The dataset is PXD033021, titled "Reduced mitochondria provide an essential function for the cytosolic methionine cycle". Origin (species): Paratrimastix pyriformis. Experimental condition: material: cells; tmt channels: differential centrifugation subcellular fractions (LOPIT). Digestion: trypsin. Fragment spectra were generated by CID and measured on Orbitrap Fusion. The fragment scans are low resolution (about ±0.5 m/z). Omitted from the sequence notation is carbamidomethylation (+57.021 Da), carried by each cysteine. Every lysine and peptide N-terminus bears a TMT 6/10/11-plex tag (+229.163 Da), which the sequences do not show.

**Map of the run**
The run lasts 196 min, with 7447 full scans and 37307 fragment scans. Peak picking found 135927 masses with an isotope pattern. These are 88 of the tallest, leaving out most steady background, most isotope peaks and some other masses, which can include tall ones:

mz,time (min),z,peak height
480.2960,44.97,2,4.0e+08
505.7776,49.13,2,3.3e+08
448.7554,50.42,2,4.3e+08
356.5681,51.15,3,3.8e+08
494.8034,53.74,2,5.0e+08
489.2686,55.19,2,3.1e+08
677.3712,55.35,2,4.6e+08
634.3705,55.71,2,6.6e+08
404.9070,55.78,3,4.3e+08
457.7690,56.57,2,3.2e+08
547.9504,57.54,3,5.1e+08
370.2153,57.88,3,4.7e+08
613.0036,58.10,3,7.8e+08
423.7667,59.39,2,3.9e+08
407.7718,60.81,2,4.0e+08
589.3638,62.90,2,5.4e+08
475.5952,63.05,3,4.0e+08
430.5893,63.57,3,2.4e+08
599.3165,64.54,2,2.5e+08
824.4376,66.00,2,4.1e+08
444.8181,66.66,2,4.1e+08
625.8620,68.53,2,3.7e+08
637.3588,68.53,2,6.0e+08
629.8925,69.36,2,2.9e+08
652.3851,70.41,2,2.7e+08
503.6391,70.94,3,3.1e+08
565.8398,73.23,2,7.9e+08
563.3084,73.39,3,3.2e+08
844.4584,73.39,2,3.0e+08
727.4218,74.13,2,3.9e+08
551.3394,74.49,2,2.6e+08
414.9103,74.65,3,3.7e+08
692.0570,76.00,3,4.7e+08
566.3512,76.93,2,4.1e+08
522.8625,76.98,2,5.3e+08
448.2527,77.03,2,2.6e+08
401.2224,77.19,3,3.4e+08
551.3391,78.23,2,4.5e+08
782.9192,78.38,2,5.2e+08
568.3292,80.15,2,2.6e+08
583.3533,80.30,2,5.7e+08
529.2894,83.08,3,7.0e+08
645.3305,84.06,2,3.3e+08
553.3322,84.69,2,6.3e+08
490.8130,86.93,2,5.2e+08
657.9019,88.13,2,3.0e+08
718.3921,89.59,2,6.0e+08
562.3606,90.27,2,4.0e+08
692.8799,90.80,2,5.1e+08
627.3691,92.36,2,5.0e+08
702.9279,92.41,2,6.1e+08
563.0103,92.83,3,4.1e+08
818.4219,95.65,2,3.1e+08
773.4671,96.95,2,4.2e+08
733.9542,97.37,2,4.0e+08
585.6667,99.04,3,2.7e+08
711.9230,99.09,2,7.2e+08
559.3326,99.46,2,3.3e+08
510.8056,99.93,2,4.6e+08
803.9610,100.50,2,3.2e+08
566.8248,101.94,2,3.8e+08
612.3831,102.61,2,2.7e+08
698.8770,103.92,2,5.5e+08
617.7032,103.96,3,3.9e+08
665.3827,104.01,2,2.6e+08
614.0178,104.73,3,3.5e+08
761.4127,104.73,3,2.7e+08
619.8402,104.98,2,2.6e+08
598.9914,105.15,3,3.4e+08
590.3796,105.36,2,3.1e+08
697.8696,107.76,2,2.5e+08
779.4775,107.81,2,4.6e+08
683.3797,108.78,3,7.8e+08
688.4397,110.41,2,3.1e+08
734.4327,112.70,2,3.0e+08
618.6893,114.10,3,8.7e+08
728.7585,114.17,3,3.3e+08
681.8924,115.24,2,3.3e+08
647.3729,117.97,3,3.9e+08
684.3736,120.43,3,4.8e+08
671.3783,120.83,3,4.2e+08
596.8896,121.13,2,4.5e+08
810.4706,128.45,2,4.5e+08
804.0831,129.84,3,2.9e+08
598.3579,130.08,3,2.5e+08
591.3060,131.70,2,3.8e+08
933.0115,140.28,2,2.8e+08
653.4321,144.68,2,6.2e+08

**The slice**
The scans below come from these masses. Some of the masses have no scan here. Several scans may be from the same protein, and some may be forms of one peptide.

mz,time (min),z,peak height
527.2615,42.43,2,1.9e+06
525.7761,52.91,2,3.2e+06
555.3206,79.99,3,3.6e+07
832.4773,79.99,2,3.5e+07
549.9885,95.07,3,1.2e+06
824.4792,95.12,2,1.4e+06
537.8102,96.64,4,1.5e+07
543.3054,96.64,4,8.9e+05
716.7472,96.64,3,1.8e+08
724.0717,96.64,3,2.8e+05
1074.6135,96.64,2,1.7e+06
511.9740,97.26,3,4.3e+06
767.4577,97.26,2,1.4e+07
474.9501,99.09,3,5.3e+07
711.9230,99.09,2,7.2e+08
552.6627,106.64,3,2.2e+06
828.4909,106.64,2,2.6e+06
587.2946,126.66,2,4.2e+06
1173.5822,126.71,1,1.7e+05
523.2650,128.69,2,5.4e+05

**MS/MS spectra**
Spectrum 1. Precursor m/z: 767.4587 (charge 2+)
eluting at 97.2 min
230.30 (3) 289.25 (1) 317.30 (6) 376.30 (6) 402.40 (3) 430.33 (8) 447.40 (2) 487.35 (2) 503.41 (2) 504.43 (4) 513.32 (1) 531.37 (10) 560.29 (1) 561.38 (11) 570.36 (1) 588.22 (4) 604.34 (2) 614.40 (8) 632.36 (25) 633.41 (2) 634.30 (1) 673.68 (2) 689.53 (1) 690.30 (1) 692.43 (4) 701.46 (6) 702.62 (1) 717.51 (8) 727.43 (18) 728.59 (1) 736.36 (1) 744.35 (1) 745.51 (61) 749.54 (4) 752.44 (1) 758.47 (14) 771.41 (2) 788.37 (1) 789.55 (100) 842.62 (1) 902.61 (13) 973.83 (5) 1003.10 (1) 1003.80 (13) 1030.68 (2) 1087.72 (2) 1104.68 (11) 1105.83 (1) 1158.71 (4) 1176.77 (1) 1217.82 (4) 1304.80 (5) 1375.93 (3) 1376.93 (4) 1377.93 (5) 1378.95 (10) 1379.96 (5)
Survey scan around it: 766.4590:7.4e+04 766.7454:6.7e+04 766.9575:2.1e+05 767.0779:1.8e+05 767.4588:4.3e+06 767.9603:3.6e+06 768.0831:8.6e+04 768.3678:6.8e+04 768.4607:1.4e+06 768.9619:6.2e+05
Possible peptides:
- SLTTLPMGGAK	very high, 99%
Source protein: Glutamate dehydrogenase (PAPYR_6291, A0ABQ8UHX7)
Assignments:
- 376.30: y(1)
- 447.40: y(2)
- 504.43: y(3)
- 561.38: y(4)
- 692.43: y(5)
- 789.55: y(6)
- 902.61: y(7)
- 1003.80: y(8)
- 1104.68: y(9)
- 1217.82: y(10)
- 317.30: b(1)
- 531.37: b(3)
- 632.36: b(4)
- 745.51: b(5)
- 1158.71: b(10)
- 614.40: b(4)-H2O
- 727.43: b(5)-H2O
- 402.40: a(2)
- 503.41: a(3)
- 717.51: a(5)
- 758.47: prec-H2O²⁺
- 633.41: b(4) isotope
- 728.59: b(5)-H2O isotope
- 1105.83: y(9) isotope

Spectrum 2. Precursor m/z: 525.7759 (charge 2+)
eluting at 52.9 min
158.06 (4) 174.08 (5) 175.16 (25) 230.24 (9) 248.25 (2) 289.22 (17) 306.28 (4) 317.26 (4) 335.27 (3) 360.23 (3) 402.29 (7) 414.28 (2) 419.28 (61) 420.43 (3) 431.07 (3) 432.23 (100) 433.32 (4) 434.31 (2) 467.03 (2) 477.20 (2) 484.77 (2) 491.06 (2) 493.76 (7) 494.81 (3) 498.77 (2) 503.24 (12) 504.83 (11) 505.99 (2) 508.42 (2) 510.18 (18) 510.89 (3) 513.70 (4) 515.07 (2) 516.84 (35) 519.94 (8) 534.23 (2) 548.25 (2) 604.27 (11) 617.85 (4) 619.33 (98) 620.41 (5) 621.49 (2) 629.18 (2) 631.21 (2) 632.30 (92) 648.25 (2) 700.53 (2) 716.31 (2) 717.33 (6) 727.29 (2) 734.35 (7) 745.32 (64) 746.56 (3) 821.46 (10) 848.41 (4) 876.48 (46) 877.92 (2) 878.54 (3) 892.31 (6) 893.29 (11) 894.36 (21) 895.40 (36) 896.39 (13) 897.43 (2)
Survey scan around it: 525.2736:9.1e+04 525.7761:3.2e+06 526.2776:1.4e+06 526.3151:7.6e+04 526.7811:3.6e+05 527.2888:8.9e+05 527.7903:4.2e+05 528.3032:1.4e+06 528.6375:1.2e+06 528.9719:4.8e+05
Possible peptides:
- SDAEIMR	very high, 99%
Source protein: Glutamate dehydrogenase (PAPYR_6291, A0ABQ8UHX7)
Assignments:
- 175.16: y(1)
- 306.28: y(2)
- 419.28: y(3)
- 619.33: y(5)
- 734.35: y(6)
- 317.26: b(1)
- 432.23: b(2)
- 503.24: b(3)
- 632.30: b(4)
- 745.32: b(5)
- 876.48: b(6)
- 158.06: y(1)-NH3
- 402.29: y(3)-NH3
- 414.28: b(2)-H2O
- 289.22: a(1)
- 604.27: a(4)
- 848.41: a(6)
- 516.84: prec-H2O²⁺
- 420.43: y(3) isotope
- 433.32: b(2) isotope
- 620.41: y(5) isotope

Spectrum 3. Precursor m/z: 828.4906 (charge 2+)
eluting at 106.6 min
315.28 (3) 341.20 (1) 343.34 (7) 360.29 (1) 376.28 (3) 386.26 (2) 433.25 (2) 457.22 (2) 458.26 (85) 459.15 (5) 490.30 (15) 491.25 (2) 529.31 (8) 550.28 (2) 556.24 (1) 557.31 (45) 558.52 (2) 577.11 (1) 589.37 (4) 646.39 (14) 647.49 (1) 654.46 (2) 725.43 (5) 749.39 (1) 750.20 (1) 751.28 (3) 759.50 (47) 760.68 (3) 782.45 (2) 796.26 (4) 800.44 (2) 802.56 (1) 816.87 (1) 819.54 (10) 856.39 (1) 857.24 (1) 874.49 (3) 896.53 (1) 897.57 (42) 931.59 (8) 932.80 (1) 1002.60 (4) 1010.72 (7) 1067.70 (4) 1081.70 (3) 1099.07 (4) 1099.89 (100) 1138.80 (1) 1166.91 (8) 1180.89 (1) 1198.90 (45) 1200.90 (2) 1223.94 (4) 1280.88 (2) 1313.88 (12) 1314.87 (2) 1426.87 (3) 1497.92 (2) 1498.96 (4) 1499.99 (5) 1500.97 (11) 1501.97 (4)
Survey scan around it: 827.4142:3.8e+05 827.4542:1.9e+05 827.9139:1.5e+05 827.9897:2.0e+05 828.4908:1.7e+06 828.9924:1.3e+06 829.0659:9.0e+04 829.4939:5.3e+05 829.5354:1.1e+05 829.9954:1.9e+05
Possible peptides:
- IDVPAGDIGVGGK	very high, 99%
Source protein: Glutamate dehydrogenase (PAPYR_6291, A0ABQ8UHX7)
Assignments:
- 376.28: y(1)
- 433.25: y(2)
- 490.30: y(3)
- 589.37: y(4)
- 646.39: y(5)
- 759.50: y(6)
- 874.49: y(7)
- 931.59: y(8)
- 1002.60: y(9)
- 1099.89: y(10)
- 550.28: y(10)²⁺
- 1198.90: y(11)
- 1313.88: y(12)
- 343.34: b(1)
- 458.26: b(2)
- 557.31: b(3)
- 654.46: b(4)
- 725.43: b(5)
- 782.45: b(6)
- 897.57: b(7)
- 1010.72: b(8)
- 1067.70: b(9)
- 1166.91: b(10)
- 1223.94: b(11)
- 1280.88: b(12)
- 1081.70: y(10)-H2O
- 315.28: a(1)
- 529.31: a(3)
- 819.54: prec-H2O²⁺
- 459.15: b(2) isotope
- 491.25: y(3) isotope
- 647.49: y(5) isotope
- 760.68: y(6) isotope
- 1314.87: y(12) isotope

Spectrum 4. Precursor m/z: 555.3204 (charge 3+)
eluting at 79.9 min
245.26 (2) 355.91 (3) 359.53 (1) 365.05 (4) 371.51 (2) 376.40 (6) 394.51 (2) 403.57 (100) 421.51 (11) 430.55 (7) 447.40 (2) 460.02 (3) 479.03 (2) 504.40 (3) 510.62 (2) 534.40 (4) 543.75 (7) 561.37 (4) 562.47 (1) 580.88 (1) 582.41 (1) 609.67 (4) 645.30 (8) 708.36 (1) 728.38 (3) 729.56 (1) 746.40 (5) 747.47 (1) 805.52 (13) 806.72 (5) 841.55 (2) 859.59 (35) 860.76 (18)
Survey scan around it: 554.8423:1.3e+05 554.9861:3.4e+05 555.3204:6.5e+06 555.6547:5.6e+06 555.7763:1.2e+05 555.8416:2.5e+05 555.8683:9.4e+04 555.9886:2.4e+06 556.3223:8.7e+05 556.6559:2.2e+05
Compared with scan 1, the neutral mass is about 130.04 Da heavier. Shared peaks include scan 1's y(1), y(2) and y(3).
Possible peptides:
- NSLTTLPM[Oxidation]GGAK	very high, 99%
Source protein: Glutamate dehydrogenase (PAPYR_6291, A0ABQ8UHX7)
Assignments:
- 376.40: y(1)
- 447.40: y(2)
- 504.40: y(3)
- 805.52: y(6)
- 403.57: y(6)²⁺
- 460.02: y(7)²⁺
- 746.40: b(5)
- 859.59: b(6)
- 728.38: b(5)-H2O
- 421.51: b(6)-H2O²⁺
- 645.30: b(4) or b(11)²⁺
- 729.56: b(5)-H2O isotope
- 747.47: b(5) isotope
- 806.72: y(6) isotope
- 860.76: b(6) isotope

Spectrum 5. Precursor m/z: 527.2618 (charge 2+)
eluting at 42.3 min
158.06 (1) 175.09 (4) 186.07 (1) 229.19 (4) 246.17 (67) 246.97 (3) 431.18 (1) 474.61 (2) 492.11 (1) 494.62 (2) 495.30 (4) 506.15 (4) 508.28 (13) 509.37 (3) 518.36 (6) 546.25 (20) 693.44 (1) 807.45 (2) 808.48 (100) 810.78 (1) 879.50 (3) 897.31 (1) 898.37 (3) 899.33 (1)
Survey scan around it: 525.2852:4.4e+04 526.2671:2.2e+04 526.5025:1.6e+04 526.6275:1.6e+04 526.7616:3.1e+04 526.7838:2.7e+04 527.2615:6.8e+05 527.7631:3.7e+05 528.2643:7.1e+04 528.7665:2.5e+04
Possible peptides:
- GGSDFDAR	very high, 99%
Source protein: Glutamate dehydrogenase (PAPYR_6291, A0ABQ8UHX7)
Assignments:
- 175.09: y(1)
- 246.17: y(2)
- 508.28: y(4)
- 546.25: b(4)
- 808.48: b(6)
- 879.50: b(7)
- 229.19: y(2)-NH3
- 509.37: y(4) isotope

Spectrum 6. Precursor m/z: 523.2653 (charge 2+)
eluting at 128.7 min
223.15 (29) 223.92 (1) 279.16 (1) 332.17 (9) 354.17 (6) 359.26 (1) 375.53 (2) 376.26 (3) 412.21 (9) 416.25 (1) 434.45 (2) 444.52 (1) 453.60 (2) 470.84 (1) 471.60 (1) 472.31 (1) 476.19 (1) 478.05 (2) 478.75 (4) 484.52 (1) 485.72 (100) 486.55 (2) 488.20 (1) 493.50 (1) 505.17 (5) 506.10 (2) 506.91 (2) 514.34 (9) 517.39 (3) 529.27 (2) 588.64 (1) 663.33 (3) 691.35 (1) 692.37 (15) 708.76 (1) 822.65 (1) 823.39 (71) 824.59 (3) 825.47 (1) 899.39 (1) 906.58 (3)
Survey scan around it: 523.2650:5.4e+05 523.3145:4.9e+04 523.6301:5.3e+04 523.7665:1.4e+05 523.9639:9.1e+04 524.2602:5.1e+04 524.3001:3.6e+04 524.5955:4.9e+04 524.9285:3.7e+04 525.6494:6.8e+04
Possible peptides:
- EIGYMFG	very high, 98%
Source protein: Glutamate dehydrogenase (PAPYR_6291, A0ABQ8UHX7)
Assignments:
- 223.15: y(2)
- 354.17: y(3)
- 517.39: y(4)
- 692.37: b(4)
- 823.39: b(5)
- 514.34: prec-H2O²⁺

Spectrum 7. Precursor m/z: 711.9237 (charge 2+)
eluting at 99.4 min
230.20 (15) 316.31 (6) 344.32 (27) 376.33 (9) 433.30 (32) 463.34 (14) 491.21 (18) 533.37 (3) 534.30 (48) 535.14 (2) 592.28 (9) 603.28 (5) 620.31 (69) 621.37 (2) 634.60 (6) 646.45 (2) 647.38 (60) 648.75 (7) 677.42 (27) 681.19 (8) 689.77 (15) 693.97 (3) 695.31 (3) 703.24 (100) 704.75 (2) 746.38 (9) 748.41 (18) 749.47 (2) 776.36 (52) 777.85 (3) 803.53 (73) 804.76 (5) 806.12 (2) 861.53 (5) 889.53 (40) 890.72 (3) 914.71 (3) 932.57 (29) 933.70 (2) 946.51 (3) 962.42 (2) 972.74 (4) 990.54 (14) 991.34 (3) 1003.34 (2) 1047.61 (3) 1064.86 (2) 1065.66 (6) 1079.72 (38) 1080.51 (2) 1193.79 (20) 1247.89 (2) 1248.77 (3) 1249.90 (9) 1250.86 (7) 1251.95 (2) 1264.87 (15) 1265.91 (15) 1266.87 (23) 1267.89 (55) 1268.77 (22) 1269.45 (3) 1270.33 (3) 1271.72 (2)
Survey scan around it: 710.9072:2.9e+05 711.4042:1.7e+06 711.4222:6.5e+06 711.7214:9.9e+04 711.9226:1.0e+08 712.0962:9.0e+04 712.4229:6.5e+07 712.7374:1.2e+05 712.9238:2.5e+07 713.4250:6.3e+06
Possible peptides:
- NFEGVLTGK	very high, 99%
Source protein: Glutamate dehydrogenase (PAPYR_6291, A0ABQ8UHX7)
Assignments:
- 376.33: y(1)
- 433.30: y(2)
- 534.30: y(3)
- 647.38: y(4)
- 746.38: y(5)
- 803.53: y(6)
- 932.57: y(7)
- 1079.72: y(8)
- 344.32: b(1)
- 491.21: b(2)
- 620.31: b(3)
- 677.42: b(4)
- 776.36: b(5)
- 889.53: b(6)
- 990.54: b(7)
- 1047.61: b(8)
- 603.28: b(3)-NH3
- 316.31: a(1)
- 463.34: a(2)
- 592.28: a(3)
- 748.41: a(5)
- 861.53: a(6)
- 703.24: prec-H2O²⁺
- 535.14: y(3) isotope
- 621.37: b(3) isotope
- 890.72: b(6) isotope
- 933.70: y(7) isotope

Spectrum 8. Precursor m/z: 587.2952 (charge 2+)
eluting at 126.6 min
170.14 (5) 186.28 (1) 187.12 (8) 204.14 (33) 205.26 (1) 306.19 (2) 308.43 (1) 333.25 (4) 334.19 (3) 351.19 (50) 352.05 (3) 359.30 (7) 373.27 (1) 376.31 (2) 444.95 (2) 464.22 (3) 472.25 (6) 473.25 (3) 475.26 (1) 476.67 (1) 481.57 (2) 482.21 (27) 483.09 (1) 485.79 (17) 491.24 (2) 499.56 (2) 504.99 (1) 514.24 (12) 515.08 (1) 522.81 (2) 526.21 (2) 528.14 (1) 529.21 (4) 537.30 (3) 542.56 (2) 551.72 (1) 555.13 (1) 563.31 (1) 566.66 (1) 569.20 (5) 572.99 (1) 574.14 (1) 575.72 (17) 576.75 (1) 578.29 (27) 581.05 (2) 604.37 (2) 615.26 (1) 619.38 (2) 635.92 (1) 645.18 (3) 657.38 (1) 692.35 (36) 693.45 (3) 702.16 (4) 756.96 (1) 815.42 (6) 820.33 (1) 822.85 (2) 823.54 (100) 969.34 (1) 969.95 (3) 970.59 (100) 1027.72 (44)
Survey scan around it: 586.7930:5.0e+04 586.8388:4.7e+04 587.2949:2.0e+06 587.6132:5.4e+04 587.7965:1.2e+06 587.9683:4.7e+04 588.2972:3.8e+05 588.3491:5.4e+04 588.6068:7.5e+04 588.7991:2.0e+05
Compared with scan 6, the neutral mass is about 128.06 Da heavier. Shared peaks include that scan's b(4) and b(5). Shifted by that mass: that scan's y(2) to 351.19 (y(3) here), y(3) to 482.21 (y(4) here), y(4) to 645.18 (y(5) here).
Possible peptides:
- EIGYMFGQ	very high, 99%
Source protein: Glutamate dehydrogenase (PAPYR_6291, A0ABQ8UHX7)
Assignments:
- 204.14: y(2)
- 351.19: y(3)
- 482.21: y(4)
- 645.18: y(5)
- 815.42: y(7)
- 359.30: b(1)
- 472.25: b(2)
- 529.21: b(3)
- 692.35: b(4)
- 823.54: b(5)
- 970.59: b(6)
- 1027.72: b(7)
- 187.12: y(2)-NH3
- 333.25: y(3)-H2O
- 464.22: y(4)-H2O
- 578.29: prec-H2O²⁺
- 352.05: y(3) isotope
- 483.09: y(4) isotope
- 693.45: b(4) isotope

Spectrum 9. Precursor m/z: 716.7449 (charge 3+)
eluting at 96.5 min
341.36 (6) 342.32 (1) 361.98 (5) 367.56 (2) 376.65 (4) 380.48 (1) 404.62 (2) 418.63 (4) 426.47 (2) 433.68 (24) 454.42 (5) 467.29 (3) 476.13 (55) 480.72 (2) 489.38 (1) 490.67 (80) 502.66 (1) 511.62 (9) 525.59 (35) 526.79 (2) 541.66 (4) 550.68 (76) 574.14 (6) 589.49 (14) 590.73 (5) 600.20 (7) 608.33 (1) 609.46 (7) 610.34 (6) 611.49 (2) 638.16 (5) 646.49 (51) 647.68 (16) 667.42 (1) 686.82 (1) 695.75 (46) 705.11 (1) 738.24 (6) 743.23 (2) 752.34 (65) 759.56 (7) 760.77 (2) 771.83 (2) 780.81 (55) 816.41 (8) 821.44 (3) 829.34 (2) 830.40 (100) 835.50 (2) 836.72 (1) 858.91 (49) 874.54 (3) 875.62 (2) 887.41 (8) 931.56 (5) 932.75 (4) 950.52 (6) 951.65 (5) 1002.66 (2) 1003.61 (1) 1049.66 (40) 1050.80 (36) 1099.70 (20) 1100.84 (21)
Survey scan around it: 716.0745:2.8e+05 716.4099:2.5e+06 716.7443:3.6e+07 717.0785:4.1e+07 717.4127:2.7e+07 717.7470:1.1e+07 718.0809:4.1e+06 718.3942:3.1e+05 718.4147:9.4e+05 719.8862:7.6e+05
Relative to scan 3, this peptide measures about 492.25 Da heavier. Recurring here: that scan's y(4), y(5), y(6), y(7), y(8), y(9), y(10) and y(10)²⁺. Moved by the same mass: that scan's b(2) to 950.52 (b(7) here), b(3) to 1049.66 (b(8) here).
Possible peptides:
- HIGANIDVPAGDIGVGGK	very high, 99%
Source protein: Glutamate dehydrogenase (PAPYR_6291, A0ABQ8UHX7)
Assignments:
- 589.49: y(4)
- 646.49: y(5)
- 759.56: y(6)
- 874.54: y(7)
- 931.56: y(8)
- 1002.66: y(9)
- 1099.70: y(10)
- 550.68: y(10)²⁺
- 950.52: b(7)
- 476.13: b(7)²⁺
- 1049.66: b(8)
- 525.59: b(8)²⁺
- 574.14: b(9)²⁺
- 609.46: b(10)²⁺
- 638.16: b(11)²⁺
- 695.75: b(12)²⁺
- 752.34: b(13)²⁺
- 780.81: b(14)²⁺
- 830.40: b(15)²⁺
- 858.91: b(16)²⁺
- 647.68: y(5) isotope
- 875.62: y(7) isotope
- 932.75: y(8) isotope
- 951.65: b(7) isotope
- 1003.61: y(9) isotope

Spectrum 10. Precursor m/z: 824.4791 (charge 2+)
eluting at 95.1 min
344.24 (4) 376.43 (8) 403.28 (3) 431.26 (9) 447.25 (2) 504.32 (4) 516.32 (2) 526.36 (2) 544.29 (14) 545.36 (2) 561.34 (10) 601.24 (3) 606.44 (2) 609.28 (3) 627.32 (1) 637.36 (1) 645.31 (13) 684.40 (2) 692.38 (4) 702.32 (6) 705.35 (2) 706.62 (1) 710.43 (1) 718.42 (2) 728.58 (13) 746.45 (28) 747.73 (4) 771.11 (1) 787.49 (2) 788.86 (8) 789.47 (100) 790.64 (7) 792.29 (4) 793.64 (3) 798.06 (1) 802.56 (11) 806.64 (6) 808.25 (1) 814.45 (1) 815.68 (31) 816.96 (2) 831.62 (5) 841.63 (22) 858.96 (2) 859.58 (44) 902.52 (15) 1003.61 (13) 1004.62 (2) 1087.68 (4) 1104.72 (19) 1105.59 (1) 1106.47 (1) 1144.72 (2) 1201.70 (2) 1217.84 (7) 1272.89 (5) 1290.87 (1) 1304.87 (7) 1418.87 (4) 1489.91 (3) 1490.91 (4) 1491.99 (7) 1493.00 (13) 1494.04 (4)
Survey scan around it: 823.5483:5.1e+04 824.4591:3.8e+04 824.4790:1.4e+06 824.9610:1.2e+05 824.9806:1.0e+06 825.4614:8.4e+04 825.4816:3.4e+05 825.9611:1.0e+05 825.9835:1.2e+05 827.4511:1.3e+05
Compared with scan 4, the neutral mass is about 16.00 Da lighter. Shared peaks include scan 4's b(5), b(6), y(1), y(2) and y(3). Shifted by that mass: scan 4's y(6) to 789.47.
Possible peptides:
- NSLTTLPMGGAK	very high, 99%
Source protein: Glutamate dehydrogenase (PAPYR_6291, A0ABQ8UHX7)
Assignments:
- 376.43: y(1)
- 447.25: y(2)
- 504.32: y(3)
- 561.34: y(4)
- 692.38: y(5)
- 789.47: y(6)
- 902.52: y(7)
- 1003.61: y(8)
- 1104.72: y(9)
- 1217.84: y(10)
- 1304.87: y(11)
- 344.24: b(1)
- 431.26: b(2)
- 544.29: b(3)
- 645.31: b(4)
- 746.45: b(5)
- 859.58: b(6)
- 1144.72: b(9)
- 1201.70: b(10)
- 1272.89: b(11)
- 526.36: b(3)-H2O
- 728.58: b(5)-H2O
- 841.63: b(6)-H2O
- 403.28: a(2)
- 516.32: a(3)
- 831.62: a(6)
- 815.68: prec-H2O²⁺
- 545.36: b(3) isotope
- 790.64: y(6) isotope
- 1004.62: y(8) isotope
- 1105.59: y(9) isotope

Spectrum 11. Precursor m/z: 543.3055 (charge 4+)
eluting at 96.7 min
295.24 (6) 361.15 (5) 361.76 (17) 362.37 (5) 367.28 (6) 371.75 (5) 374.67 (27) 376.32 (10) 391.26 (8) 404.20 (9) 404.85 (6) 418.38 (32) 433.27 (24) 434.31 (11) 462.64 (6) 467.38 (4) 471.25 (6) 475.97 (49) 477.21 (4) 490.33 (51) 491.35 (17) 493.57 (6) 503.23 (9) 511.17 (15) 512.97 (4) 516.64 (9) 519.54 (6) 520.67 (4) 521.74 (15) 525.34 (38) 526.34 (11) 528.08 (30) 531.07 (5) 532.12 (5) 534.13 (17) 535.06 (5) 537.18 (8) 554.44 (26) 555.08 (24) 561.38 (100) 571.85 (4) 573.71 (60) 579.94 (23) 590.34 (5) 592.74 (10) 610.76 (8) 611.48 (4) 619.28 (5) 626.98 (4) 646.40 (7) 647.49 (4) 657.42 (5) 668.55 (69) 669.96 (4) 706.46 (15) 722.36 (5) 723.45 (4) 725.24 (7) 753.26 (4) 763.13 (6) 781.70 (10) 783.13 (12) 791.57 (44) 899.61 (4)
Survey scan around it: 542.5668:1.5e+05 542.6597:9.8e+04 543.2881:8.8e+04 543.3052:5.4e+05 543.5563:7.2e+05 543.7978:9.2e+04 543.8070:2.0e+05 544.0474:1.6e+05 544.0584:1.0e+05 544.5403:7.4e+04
Relative to scan 9, this peptide measures about 21.98 Da heavier. The peaks in common include scan 9's b(7)²⁺, b(8)²⁺, b(9)²⁺ and y(5). Moved by the same mass, divided by the ion's charge: that scan's b(12)²⁺ to 706.46, b(13)²⁺ to 763.13, b(14)²⁺ to 791.57, y(10)²⁺ to 561.38.
Possible peptides:
- HIGANIDVPAGDIGVGGK with a sodium ion in place of a proton (+21.982 Da) (unlocalised)	high, 90%
Source protein: Glutamate dehydrogenase (PAPYR_6291, A0ABQ8UHX7)
Assignments:
- 376.32: y(1)
- 433.27: y(2)
- 490.33: y(3)
- 646.40: y(5)
- 512.97: y(9)²⁺
- 561.38: y(10)²⁺
- 610.76: y(11)²⁺
- 668.55: y(12)²⁺
- 367.28: b(1)
- 722.36: b(5)
- 361.76: b(5)²⁺
- 418.38: b(6)²⁺
- 475.97: b(7)²⁺
- 525.34: b(8)²⁺
- 573.71: b(9)²⁺
- 706.46: b(12)²⁺
- 763.13: b(13)²⁺
- 791.57: b(14)²⁺
- 590.34: b(4)-H2O
- 491.35: y(3) isotope

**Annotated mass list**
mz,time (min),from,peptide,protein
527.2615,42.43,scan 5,GGSDFDAR,Glutamate dehydrogenase (A0ABQ8UHX7)
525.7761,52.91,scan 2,SDAEIMR,Glutamate dehydrogenase (A0ABQ8UHX7)
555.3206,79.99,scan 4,NSLTTLPM[Oxidation]GGAK,Glutamate dehydrogenase (A0ABQ8UHX7)
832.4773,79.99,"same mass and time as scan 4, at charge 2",NSLTTLPM[Oxidation]GGAK,Glutamate dehydrogenase (A0ABQ8UHX7)
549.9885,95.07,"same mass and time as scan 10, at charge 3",NSLTTLPMGGAK,Glutamate dehydrogenase (A0ABQ8UHX7)
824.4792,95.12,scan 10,NSLTTLPMGGAK,Glutamate dehydrogenase (A0ABQ8UHX7)
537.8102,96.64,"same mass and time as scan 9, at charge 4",HIGANIDVPAGDIGVGGK,Glutamate dehydrogenase (A0ABQ8UHX7)
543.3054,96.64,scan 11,"HIGANIDVPAGDIGVGGK, carrying a sodium ion in place of a proton (+21.982 Da) at an undetermined site",Glutamate dehydrogenase (A0ABQ8UHX7)
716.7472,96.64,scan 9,HIGANIDVPAGDIGVGGK,Glutamate dehydrogenase (A0ABQ8UHX7)
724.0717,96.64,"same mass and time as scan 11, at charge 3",HIGANIDVPAGDIGVGGK + a sodium ion in place of a proton (+21.982 Da) (site open),Glutamate dehydrogenase (A0ABQ8UHX7)
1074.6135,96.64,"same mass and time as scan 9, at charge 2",HIGANIDVPAGDIGVGGK,Glutamate dehydrogenase (A0ABQ8UHX7)
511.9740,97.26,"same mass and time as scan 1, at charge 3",SLTTLPMGGAK,Glutamate dehydrogenase (A0ABQ8UHX7)
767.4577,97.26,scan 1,SLTTLPMGGAK,Glutamate dehydrogenase (A0ABQ8UHX7)
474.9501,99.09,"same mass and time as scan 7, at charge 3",NFEGVLTGK,Glutamate dehydrogenase (A0ABQ8UHX7)
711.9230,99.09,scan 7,NFEGVLTGK,Glutamate dehydrogenase (A0ABQ8UHX7)
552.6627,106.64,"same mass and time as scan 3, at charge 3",IDVPAGDIGVGGK,Glutamate dehydrogenase (A0ABQ8UHX7)
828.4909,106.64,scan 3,IDVPAGDIGVGGK,Glutamate dehydrogenase (A0ABQ8UHX7)
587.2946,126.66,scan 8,EIGYMFGQ,Glutamate dehydrogenase (A0ABQ8UHX7)
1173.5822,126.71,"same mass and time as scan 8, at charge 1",EIGYMFGQ,Glutamate dehydrogenase (A0ABQ8UHX7)
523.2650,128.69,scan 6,EIGYMFG,Glutamate dehydrogenase (A0ABQ8UHX7)

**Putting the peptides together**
- Scans 1, 2, 3, 4, 5, 6, 7, 8, 9, 10 and 11: 9 peptides of Glutamate dehydrogenase (PAPYR_6291, A0ABQ8UHX7). These scans cover residues 115-134, 137-143, 155-180 and 187-195 of its 447 residues.